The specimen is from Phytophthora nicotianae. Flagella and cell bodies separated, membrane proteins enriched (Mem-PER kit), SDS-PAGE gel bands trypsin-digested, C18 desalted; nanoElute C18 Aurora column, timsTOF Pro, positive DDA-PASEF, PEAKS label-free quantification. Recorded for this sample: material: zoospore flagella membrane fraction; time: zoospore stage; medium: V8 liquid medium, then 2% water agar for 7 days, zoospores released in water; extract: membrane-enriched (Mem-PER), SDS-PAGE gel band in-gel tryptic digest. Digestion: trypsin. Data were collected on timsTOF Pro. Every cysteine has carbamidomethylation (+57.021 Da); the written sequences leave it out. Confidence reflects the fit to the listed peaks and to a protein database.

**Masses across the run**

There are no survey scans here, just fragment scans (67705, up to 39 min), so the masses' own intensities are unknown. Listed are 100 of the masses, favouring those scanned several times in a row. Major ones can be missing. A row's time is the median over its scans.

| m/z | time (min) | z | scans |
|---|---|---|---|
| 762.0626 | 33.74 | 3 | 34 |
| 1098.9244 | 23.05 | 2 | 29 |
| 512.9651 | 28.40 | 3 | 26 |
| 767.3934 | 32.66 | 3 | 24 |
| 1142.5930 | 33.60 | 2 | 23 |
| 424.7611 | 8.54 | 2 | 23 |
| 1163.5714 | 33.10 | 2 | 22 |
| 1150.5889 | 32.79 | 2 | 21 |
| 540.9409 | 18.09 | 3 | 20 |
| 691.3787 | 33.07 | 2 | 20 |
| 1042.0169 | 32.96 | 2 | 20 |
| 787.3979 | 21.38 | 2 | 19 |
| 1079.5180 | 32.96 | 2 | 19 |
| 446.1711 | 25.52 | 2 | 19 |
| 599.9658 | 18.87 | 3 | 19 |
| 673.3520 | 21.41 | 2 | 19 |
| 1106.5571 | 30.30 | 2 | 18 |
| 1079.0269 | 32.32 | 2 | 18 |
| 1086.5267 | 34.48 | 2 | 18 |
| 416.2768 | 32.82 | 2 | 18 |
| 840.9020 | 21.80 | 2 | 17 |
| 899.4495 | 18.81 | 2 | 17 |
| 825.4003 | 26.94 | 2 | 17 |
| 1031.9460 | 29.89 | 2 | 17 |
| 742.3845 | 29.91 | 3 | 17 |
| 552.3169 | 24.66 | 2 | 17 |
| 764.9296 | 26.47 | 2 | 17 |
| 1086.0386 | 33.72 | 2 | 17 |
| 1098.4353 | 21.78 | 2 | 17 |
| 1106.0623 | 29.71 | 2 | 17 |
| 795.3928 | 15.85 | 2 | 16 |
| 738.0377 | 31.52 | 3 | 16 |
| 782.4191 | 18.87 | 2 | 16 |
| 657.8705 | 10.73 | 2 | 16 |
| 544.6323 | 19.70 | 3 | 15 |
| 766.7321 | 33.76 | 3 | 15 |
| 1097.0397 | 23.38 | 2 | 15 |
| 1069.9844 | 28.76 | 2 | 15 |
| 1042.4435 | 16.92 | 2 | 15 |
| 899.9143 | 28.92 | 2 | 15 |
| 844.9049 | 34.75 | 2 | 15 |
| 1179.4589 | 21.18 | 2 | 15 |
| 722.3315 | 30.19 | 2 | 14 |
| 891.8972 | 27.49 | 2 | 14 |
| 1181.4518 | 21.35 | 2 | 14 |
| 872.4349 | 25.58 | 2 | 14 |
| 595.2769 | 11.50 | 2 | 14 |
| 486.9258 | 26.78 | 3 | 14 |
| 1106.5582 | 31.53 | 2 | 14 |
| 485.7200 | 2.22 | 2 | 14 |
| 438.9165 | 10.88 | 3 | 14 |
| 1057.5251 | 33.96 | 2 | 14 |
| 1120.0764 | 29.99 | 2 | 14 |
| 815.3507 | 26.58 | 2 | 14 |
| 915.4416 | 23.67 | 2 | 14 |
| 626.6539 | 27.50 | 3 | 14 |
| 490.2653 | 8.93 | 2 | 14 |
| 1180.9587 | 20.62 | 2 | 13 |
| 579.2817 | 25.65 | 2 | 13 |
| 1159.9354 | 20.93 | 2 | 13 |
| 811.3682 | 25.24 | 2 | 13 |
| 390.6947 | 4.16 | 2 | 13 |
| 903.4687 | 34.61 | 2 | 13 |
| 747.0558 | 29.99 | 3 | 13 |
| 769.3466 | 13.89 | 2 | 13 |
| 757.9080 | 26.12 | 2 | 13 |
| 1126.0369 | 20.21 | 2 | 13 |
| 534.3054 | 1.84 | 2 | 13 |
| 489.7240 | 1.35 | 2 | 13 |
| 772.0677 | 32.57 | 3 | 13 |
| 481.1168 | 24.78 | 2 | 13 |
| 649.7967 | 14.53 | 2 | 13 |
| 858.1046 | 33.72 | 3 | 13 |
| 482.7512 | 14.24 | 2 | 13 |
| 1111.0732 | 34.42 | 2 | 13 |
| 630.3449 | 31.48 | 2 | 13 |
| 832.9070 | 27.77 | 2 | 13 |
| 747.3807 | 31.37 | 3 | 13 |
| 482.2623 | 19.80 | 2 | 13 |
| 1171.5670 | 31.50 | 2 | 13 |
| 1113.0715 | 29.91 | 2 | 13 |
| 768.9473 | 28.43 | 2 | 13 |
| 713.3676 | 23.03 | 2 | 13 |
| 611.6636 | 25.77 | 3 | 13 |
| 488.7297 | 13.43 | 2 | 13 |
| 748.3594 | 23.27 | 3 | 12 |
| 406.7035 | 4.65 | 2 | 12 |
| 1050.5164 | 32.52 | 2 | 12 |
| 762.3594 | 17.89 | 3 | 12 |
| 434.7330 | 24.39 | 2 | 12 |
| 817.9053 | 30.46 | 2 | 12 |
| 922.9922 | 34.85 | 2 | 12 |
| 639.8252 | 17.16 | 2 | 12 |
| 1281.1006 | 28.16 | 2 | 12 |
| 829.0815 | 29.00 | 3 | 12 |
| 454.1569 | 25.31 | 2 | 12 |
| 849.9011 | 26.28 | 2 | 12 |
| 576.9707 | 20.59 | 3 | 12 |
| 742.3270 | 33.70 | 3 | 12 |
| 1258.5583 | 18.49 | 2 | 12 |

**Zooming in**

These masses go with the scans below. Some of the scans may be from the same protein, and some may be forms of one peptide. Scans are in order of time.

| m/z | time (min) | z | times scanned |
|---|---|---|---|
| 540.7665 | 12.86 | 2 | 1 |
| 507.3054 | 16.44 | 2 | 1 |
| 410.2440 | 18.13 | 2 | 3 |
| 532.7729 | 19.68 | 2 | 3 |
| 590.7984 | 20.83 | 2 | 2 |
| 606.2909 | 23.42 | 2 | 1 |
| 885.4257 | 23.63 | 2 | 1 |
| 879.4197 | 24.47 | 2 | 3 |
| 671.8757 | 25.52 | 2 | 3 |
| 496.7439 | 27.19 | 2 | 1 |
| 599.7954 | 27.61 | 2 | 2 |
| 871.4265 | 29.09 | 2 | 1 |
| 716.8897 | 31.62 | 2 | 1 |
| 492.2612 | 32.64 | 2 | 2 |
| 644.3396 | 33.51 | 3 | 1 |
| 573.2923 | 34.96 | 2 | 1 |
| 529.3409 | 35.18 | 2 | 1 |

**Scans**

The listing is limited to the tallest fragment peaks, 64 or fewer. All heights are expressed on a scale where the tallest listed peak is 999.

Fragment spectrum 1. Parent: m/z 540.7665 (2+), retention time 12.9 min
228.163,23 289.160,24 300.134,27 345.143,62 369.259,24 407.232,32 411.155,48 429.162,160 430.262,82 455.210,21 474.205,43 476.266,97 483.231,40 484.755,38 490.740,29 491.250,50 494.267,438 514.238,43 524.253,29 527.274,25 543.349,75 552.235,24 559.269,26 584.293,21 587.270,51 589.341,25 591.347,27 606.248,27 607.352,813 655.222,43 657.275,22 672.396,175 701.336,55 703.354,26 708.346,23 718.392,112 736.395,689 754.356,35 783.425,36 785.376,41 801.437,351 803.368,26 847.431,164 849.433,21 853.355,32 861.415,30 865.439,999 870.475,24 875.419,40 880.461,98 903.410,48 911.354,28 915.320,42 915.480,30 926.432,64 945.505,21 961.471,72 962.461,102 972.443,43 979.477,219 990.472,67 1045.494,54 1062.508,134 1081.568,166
Peak identities: 865.439 y7, 607.352 y5, 736.395 y6, 494.267 y4, 801.437 y7-CH4SO, 979.477 y8, 672.396 y6-CH4SO, 847.431 y7-H2O, 962.461 y8-NH3, 543.349 y5-CH4SO, 961.471 y8-H2O, 345.143 b3, 587.270 b5, 407.232 y3, 915.480 y8-CH4SO, 589.341 y5-H2O, 657.275 b6-NH3
Candidates, best first: {"TNEELSM[+15.9949]LK": 0.99}
From: Annexin (Annexin) Family (AM587_10009656, A0A0W8CHU2)

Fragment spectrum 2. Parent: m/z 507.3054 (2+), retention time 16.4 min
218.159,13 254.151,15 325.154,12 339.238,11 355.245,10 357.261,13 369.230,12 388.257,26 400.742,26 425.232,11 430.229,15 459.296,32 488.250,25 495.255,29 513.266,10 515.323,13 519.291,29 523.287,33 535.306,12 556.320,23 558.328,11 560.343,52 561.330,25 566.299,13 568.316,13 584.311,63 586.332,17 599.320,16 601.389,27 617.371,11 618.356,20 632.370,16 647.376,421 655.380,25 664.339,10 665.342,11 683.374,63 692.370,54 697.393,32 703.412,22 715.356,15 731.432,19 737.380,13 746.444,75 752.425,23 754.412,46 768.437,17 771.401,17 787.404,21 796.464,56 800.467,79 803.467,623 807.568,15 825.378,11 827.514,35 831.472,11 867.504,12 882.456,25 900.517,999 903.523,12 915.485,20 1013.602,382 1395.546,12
Peak identities: 900.517 y10, 803.467 y9, 647.376 y7, 1013.602 precursor, 746.444 y8, 796.464 b9, 560.343 y6, 459.296 y5, 697.393 b8, 388.257 y4, 254.151 int(PGV), 867.504 b10, 513.266 int(PGVSTA)
Candidates, best first: {"LPGVSTAAVAK": 0.99}
From: SYM1 protein (AM587_10017265, A0A0W8CBS0)

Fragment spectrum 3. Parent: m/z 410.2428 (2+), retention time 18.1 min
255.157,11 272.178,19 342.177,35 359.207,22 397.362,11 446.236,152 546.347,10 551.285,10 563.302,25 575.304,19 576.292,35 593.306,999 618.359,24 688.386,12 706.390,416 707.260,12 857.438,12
Peak identities: 593.306 y5, 706.390 y6, 446.236 y4, 342.177 y3-NH3, 359.207 y3, 575.304 y5-H2O, 688.386 y6-H2O
Candidates, best first: {"ILFSSPR": 0.95}
From: Annexin (Annexin) Family (AM587_10009656, A0A0W8CHU2)

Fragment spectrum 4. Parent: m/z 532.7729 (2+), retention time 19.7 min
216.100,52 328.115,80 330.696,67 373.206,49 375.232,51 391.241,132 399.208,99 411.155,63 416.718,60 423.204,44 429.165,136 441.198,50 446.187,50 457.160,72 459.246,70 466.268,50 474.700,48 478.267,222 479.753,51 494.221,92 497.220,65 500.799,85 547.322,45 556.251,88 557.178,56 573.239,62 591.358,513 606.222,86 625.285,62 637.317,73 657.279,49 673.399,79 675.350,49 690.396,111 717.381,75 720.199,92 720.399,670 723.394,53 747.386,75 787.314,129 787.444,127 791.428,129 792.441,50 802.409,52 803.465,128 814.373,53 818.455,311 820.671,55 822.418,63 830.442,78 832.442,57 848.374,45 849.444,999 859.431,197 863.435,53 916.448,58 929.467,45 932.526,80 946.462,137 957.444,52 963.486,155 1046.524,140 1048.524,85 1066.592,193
Compared with scan 1, this peptide measures about 15.99 Da lighter. Shifted by that mass: that scan's y3 to 391.241, y5 to 591.358, y6 to 720.399, y7 to 849.444, y8 to 963.486.
Peak identities: 849.444 y7, 720.399 y6, 591.358 y5, 478.267 y4, 963.486 y8, 946.462 y8-NH3, 391.241 y3, 328.115 b3-NH3, 457.160 b4-NH3, 416.718 y7-NH3++, 216.100 b2, 657.279 b6-NH3
Candidates, best first: {"TNEELSMLK": 0.99}
From: Annexin (Annexin) Family (AM587_10009656, A0A0W8CHU2)

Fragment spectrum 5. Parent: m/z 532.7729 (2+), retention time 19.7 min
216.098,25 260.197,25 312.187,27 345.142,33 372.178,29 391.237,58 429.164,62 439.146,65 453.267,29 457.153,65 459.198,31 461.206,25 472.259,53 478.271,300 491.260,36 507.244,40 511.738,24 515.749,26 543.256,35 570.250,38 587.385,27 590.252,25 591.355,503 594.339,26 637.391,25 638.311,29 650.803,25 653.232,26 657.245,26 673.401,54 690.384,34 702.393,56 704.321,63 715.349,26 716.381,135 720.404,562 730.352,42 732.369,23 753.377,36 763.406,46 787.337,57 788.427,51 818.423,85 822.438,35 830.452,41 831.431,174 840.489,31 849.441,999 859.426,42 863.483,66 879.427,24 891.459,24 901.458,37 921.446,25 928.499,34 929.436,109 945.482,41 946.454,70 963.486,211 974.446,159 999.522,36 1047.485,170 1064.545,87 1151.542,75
The same precursor as scan 4 and at about the same time. Recurring here: scan 4's b2, y3, y4, y5, y6, y7 and y8.
Peak identities: 849.441 y7, 720.404 y6, 591.355 y5, 478.271 y4, 963.486 y8, 831.431 y7-H2O, 946.454 y8-NH3, 457.153 b4-NH3, 391.237 y3, 787.337 b7-H2O, 702.393 y6-H2O, 945.482 y8-H2O, 570.250 b5-NH3, 345.142 b3, 372.178 int(EEL), 461.206 int(ELSM), 216.098 b2, 260.197 y2
Candidates, best first: {"TNEELSMLK": 0.99}
From: Annexin (Annexin) Family (AM587_10009656, A0A0W8CHU2)

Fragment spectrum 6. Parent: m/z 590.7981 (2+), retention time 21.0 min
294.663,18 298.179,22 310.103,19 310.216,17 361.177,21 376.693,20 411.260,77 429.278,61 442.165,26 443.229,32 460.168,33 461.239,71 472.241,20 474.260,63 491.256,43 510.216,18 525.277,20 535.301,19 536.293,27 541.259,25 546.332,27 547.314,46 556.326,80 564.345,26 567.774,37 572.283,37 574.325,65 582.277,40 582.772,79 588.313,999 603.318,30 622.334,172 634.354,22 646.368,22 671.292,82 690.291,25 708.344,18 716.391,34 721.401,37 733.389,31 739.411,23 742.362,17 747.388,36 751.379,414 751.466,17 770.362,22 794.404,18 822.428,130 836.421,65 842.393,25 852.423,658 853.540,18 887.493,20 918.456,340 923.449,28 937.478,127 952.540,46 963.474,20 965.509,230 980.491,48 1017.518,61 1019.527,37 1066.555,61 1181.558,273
Peak identities: 918.456 y8, 474.260 y4, 1017.518 y9, 582.277 precursor-NH3++, 716.391 y6, 603.318 y5
Candidates, best first: {"YVSDLEEAVR": 0.70}
From: Annexin (Annexin) Family (AM587_10009656, A0A0W8CHU2), if the peptide is right

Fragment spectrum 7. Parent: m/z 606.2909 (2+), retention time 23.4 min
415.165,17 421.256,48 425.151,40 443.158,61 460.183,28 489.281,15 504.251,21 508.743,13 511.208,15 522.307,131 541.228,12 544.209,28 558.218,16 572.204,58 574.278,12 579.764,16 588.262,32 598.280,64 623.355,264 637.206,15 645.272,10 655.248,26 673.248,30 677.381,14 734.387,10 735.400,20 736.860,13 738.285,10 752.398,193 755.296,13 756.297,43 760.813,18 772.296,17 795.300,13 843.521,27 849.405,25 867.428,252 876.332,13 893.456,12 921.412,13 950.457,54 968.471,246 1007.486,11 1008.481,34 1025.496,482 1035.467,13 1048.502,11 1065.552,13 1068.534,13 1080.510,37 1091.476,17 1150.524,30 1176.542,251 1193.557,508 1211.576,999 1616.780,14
Peak identities: 1211.576 precursor, 1025.496 y9, 623.355 y5, 867.428 y7, 968.471 y8, 752.398 y6, 522.307 y4, 950.457 y8-H2O, 421.256 y3, 1008.481 y9-NH3, 460.183 b4, 849.405 y7-H2O, 504.251 y9-H2O++, 1007.486 y9-H2O, 734.387 y6-H2O
Candidates, best first: {"WGTDETTFVR": 0.99}
From: Annexin (Annexin) Family (AM587_10009656, A0A0W8CHU2)

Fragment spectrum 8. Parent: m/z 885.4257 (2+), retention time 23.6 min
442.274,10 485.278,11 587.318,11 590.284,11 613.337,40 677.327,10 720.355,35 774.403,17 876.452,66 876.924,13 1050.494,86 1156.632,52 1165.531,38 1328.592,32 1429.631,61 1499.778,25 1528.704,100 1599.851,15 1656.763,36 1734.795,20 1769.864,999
Peak identities: 1528.704 y12, 1050.494 y8, 1429.631 y11, 1165.531 y9, 1656.763 y13, 720.355 b6, 1328.592 y10, 876.924 precursor-NH3++, 587.318 b5-H2O, 677.327 y5, 442.274 b4
Candidates, best first: {"LQVTYDPEFHTYEK": 0.99}
From: Annexin (Annexin) Family (AM587_10009656, A0A0W8CHU2)
Probably mixed in: VAVSQQPVSVAIEADQK, 2+, precursor 884.97. Ions: 485.278 b5, 590.284 y5, 613.337 b6, 774.403 y7, 1156.632 y11, 1499.778 y14

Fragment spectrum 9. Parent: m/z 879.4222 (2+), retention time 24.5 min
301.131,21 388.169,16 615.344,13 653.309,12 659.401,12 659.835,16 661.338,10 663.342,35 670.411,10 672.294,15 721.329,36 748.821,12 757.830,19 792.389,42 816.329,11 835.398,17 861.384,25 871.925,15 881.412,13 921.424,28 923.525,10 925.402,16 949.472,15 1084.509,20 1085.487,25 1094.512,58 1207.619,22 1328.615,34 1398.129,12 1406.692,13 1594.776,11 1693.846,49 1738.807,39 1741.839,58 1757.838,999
Peak identities: 1757.838 precursor, 1094.512 y9, 721.329 b6, 663.342 y5, 1207.619 y10, 301.131 b2, 388.169 b3, 1594.776 y13
Candidates, best first: {"YHSYLGNIM[+15.9949]PVYER": 0.90}
From: Annexin (Annexin) Family (AM587_10009656, A0A0W8CHU2)

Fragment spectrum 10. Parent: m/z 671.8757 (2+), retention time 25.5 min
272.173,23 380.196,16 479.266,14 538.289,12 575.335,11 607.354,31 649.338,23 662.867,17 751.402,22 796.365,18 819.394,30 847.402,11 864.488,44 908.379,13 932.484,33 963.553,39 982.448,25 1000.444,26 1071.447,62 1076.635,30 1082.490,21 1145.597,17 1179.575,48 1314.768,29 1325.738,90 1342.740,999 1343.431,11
Peak identities: 1342.740 precursor, 864.488 y7, 963.553 y8, 607.354 y10++, 1076.635 y9, 751.402 y6, 662.867 precursor-H2O++, 380.196 b3, 479.266 b4, 538.289 y4
Candidates, best first: {"EHLVLVNDIYK": 0.90}
From: Annexin (Annexin) Family (AM587_10009656, A0A0W8CHU2)

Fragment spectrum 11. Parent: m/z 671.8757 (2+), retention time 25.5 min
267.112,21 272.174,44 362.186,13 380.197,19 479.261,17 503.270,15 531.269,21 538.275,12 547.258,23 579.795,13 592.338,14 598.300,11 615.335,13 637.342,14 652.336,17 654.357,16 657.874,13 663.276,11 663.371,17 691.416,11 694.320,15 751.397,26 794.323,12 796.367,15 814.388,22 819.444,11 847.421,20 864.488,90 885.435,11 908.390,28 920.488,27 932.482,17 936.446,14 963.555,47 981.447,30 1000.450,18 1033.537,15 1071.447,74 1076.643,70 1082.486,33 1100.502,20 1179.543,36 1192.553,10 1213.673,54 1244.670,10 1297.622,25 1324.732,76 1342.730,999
The same precursor as scan 10 and at about the same time. Shared peaks include scan 10's b3, b4, y6, y7, y8 and y9.
Peak identities: 864.488 y7, 1076.643 y9, 1213.673 y10, 963.555 y8, 920.488 b8, 751.397 y6, 267.112 b2, 380.197 b3, 652.336 y5, 663.371 precursor-NH3++, 479.261 b4, 592.338 b5, 362.186 b3-H2O, 691.416 b6
Candidates, best first: {"EHLVLVNDIYK": 0.99}
From: Annexin (Annexin) Family (AM587_10009656, A0A0W8CHU2)

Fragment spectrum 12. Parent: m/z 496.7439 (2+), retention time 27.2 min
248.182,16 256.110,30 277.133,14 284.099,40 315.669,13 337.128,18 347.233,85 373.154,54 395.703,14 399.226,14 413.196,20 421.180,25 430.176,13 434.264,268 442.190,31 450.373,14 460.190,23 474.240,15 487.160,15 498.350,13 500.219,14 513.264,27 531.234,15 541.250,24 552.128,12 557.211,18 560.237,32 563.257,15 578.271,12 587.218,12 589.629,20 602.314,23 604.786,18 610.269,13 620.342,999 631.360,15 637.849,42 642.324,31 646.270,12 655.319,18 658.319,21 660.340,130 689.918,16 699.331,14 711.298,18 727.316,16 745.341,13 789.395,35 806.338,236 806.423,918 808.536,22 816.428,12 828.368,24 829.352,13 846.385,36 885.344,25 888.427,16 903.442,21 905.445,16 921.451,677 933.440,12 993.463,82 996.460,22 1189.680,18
Peak identities: 620.342 y5, 806.423 y6, 921.451 y7, 434.264 y4, 347.233 y3, 373.154 b3, 846.385 b7, 789.395 y6-NH3, 828.368 b7-H2O, 903.442 y7-H2O, 727.316 b6-H2O, 474.240 int(WSVT), 745.341 b6, 646.270 b5
Candidates, best first: {"ADWWSVTK": 0.99}
From: SYM1 protein (AM587_10017265, A0A0W8CBS0)

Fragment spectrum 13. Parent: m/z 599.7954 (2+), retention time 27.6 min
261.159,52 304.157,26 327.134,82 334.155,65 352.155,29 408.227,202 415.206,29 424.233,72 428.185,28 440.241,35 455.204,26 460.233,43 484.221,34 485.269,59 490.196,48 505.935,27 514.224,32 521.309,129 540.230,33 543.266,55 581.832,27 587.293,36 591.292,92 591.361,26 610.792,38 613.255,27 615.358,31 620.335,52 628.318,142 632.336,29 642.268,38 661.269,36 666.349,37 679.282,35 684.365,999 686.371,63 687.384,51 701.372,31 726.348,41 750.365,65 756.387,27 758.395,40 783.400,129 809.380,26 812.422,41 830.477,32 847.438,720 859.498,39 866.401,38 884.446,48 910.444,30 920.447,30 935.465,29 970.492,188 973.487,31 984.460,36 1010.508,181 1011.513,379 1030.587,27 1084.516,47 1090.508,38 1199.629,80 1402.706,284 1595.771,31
Peak identities: 684.365 y5, 847.438 y6, 408.227 y3, 1010.508 y7, 521.309 y4, 591.292 precursor-NH3++, 327.134 int(YY), 261.159 y2, 587.293 int(YYIF), 352.155 b3, 428.185 int(TYY)
Candidates, best first: {"STYYYIFNK": 0.99}
From: Annexin (Annexin) Family (AM587_10009656, A0A0W8CHU2)

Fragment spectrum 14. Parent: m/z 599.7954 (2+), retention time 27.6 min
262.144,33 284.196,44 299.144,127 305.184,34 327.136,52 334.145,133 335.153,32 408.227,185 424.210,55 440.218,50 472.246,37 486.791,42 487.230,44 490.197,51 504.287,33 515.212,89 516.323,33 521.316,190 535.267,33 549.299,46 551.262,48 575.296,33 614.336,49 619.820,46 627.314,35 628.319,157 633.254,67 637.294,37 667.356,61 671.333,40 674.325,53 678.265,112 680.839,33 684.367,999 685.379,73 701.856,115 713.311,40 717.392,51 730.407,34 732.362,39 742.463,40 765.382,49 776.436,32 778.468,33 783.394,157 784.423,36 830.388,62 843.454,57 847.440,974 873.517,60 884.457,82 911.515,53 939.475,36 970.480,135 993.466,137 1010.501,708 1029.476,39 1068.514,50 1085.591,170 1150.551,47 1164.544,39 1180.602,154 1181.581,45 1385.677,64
Same precursor as scan 13 and at about the same time. The peaks in common include scan 13's y3, y4, y5, y6 and y7.
Peak identities: 684.367 y5, 847.440 y6, 1010.501 y7, 521.316 y4, 408.227 y3, 993.466 y7-NH3, 334.145 b3-H2O, 678.265 b5, 515.212 b4, 667.356 y5-NH3, 327.136 int(YY), 490.197 int(YYY), 440.218 int(YYI), 504.287 y4-NH3
Candidates, best first: {"STYYYIFNK": 0.99}
From: Annexin (Annexin) Family (AM587_10009656, A0A0W8CHU2)

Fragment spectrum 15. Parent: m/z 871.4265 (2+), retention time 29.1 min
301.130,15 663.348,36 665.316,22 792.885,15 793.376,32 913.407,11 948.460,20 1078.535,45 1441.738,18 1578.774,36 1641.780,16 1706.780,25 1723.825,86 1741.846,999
Relative to scan 9, the neutral mass is about 15.99 Da lighter. The peaks in common include that scan's b2 and y5. Moved by the same mass: scan 9's y9 to 1078.535, y13 to 1578.774.
Peak identities: 1741.846 precursor, 1078.535 y9, 1578.774 y13, 663.348 y5, 948.460 b8, 301.130 b2
Candidates, best first: {"YHSYLGNIMPVYER": 0.90}
From: Annexin (Annexin) Family (AM587_10009656, A0A0W8CHU2)

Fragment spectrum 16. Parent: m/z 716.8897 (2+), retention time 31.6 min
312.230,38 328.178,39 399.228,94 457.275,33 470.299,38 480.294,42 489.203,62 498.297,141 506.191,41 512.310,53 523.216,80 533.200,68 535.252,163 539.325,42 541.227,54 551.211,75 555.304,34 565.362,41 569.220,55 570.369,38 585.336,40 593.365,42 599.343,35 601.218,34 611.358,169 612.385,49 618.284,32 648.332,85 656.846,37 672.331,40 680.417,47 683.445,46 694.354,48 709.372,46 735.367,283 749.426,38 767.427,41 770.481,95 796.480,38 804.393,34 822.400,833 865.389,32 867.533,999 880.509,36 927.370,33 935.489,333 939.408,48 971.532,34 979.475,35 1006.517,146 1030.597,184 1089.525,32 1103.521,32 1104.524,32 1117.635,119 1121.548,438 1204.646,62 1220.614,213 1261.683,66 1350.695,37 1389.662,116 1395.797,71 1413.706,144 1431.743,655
Peak identities: 822.400 y8, 1121.548 y11, 935.489 y9, 735.367 y7, 1220.614 y12, 535.252 y5, 1006.517 y10, 498.297 b5, 399.228 int(LVDA), 648.332 y6, 593.365 b6-H2O, 767.427 b8-H2O, 470.299 a5, 312.230 b3, 880.509 b9-H2O, 804.393 y8-H2O, 1104.524 y11-NH3, 1103.521 y11-H2O
Candidates, best first: {"VLVDALSSLSASDR": 0.99}
From: Annexin (Annexin) Family (AM587_10009656, A0A0W8CHU2)

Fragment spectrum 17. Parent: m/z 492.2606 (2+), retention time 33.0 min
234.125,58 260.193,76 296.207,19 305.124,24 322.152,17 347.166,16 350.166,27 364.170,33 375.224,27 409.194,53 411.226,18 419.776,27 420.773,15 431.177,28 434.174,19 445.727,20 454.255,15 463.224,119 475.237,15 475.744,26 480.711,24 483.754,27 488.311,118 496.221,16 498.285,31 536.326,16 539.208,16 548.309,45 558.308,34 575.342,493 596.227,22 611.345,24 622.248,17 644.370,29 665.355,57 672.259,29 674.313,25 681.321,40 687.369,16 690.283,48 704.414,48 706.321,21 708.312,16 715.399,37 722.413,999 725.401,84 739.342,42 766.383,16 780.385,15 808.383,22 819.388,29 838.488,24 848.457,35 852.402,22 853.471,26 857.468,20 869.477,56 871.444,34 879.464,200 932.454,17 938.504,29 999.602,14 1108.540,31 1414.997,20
Peak identities: 722.413 y6, 575.342 y5, 463.224 int(FSLD), 488.311 y4, 260.193 y2, 234.125 a2, 869.477 y7, 409.194 b3, 558.308 y5-NH3, 375.224 y3, 483.754 precursor-NH3++, 706.321 b6-H2O, 496.221 b4
Candidates, best first: {"NFFSLDIK": 0.90}
From: C3H1-type domain-containing protein (AM587_10016798, A0A0W8C681)

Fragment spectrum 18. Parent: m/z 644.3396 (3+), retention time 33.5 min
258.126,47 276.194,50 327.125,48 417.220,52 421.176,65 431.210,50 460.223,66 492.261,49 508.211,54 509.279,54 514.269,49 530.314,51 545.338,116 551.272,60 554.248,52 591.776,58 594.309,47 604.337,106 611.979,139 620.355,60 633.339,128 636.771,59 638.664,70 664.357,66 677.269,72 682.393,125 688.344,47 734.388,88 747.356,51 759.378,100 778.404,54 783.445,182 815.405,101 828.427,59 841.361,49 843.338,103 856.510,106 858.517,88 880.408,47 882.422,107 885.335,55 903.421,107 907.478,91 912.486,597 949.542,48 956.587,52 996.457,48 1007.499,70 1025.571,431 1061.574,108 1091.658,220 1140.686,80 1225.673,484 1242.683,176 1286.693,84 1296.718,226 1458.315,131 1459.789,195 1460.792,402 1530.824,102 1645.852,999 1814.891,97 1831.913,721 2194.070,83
Peak identities: 1645.852 y15, 912.486 y8, 1025.571 y9, 1296.718 y12, 1459.789 y13, 783.445 y7, 682.393 y6, 545.338 y5, 604.337 y11-H2O++, 1530.824 y14, 1814.891 y16-NH3, 638.664 precursor-NH3+++, 421.176 int(DAYA)
Candidates, best first: {"VWDAYASLLETHPLSTK": 0.99}
From: SYM1 protein (AM587_10017265, A0A0W8CBS0)

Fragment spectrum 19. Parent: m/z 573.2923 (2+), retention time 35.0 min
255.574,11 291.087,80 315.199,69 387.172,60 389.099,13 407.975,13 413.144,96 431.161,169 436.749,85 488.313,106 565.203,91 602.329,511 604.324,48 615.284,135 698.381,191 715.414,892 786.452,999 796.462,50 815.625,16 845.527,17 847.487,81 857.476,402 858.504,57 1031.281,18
Peak identities: 786.452 y7, 715.414 y6, 602.329 y5, 698.381 y6-NH3, 431.161 b4
Candidates, best first: {"[+42.0106]-MDAALNEALR": 0.90}
From: Peptidyl-prolyl cis-trans isomerase (L914_16834, W2KDS1)

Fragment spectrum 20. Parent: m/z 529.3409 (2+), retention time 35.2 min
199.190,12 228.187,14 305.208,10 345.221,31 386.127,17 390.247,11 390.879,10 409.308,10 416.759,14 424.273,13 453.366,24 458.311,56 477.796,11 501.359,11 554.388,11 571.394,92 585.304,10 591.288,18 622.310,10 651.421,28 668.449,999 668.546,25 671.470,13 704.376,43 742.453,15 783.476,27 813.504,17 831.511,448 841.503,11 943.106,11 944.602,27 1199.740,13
Peak identities: 668.449 y6, 831.511 y7, 571.394 y5, 458.311 y4, 651.421 y6-NH3, 944.602 y8
Candidates, best first: {"LLYPILLGR": 0.99}
From: Annexin (Annexin) Family (AM587_10009656, A0A0W8CHU2)

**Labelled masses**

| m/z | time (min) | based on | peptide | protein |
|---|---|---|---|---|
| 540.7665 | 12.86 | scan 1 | TNEELSM[+15.9949]LK | Annexin (Annexin) Family (A0A0W8CHU2) |
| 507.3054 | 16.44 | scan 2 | LPGVSTAAVAK | SYM1 protein (A0A0W8CBS0) |
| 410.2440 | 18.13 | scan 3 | ILFSSPR | Annexin (Annexin) Family (A0A0W8CHU2) |
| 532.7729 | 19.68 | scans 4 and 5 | TNEELSMLK | Annexin (Annexin) Family (A0A0W8CHU2) |
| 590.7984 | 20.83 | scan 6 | YVSDLEEAVR (uncertain) | Annexin (Annexin) Family (A0A0W8CHU2), if the peptide is right |
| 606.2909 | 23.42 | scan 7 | WGTDETTFVR | Annexin (Annexin) Family (A0A0W8CHU2) |
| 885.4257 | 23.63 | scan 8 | LQVTYDPEFHTYEK | Annexin (Annexin) Family (A0A0W8CHU2) |
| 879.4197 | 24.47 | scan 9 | YHSYLGNIM[+15.9949]PVYER | Annexin (Annexin) Family (A0A0W8CHU2) |
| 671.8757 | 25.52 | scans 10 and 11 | EHLVLVNDIYK | Annexin (Annexin) Family (A0A0W8CHU2) |
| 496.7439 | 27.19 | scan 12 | ADWWSVTK | SYM1 protein (A0A0W8CBS0) |
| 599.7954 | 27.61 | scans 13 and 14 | STYYYIFNK | Annexin (Annexin) Family (A0A0W8CHU2) |
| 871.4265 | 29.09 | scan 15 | YHSYLGNIMPVYER | Annexin (Annexin) Family (A0A0W8CHU2) |
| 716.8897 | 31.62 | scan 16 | VLVDALSSLSASDR | Annexin (Annexin) Family (A0A0W8CHU2) |
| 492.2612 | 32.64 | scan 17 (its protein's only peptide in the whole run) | NFFSLDIK | C3H1-type domain-containing protein (A0A0W8C681) (rests on one peptide) |
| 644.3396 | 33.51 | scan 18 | VWDAYASLLETHPLSTK | SYM1 protein (A0A0W8CBS0) |
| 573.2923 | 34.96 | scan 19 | [+42.0106]-MDAALNEALR | Peptidyl-prolyl cis-trans isomerase (W2KDS1) |
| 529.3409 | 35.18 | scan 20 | LLYPILLGR | Annexin (Annexin) Family (A0A0W8CHU2) |

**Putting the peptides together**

- Scans 1, 3, 4, 5, 7, 8, 9, 10, 11, 13, 14, 15, 16 and 20: 9 peptides of Annexin (Annexin) Family (AM587_10009656, A0A0W8CHU2). These scans cover residues 285-298, 385-398, 457-483, 508-521 and 537-564 of its 692 residues. Scan 6 may belong here too.
- Scans 2, 12 and 18: 3 peptides of SYM1 protein (AM587_10017265, A0A0W8CBS0). These scans cover residues 41-57, 116-126 and 163-170 of its 230 residues.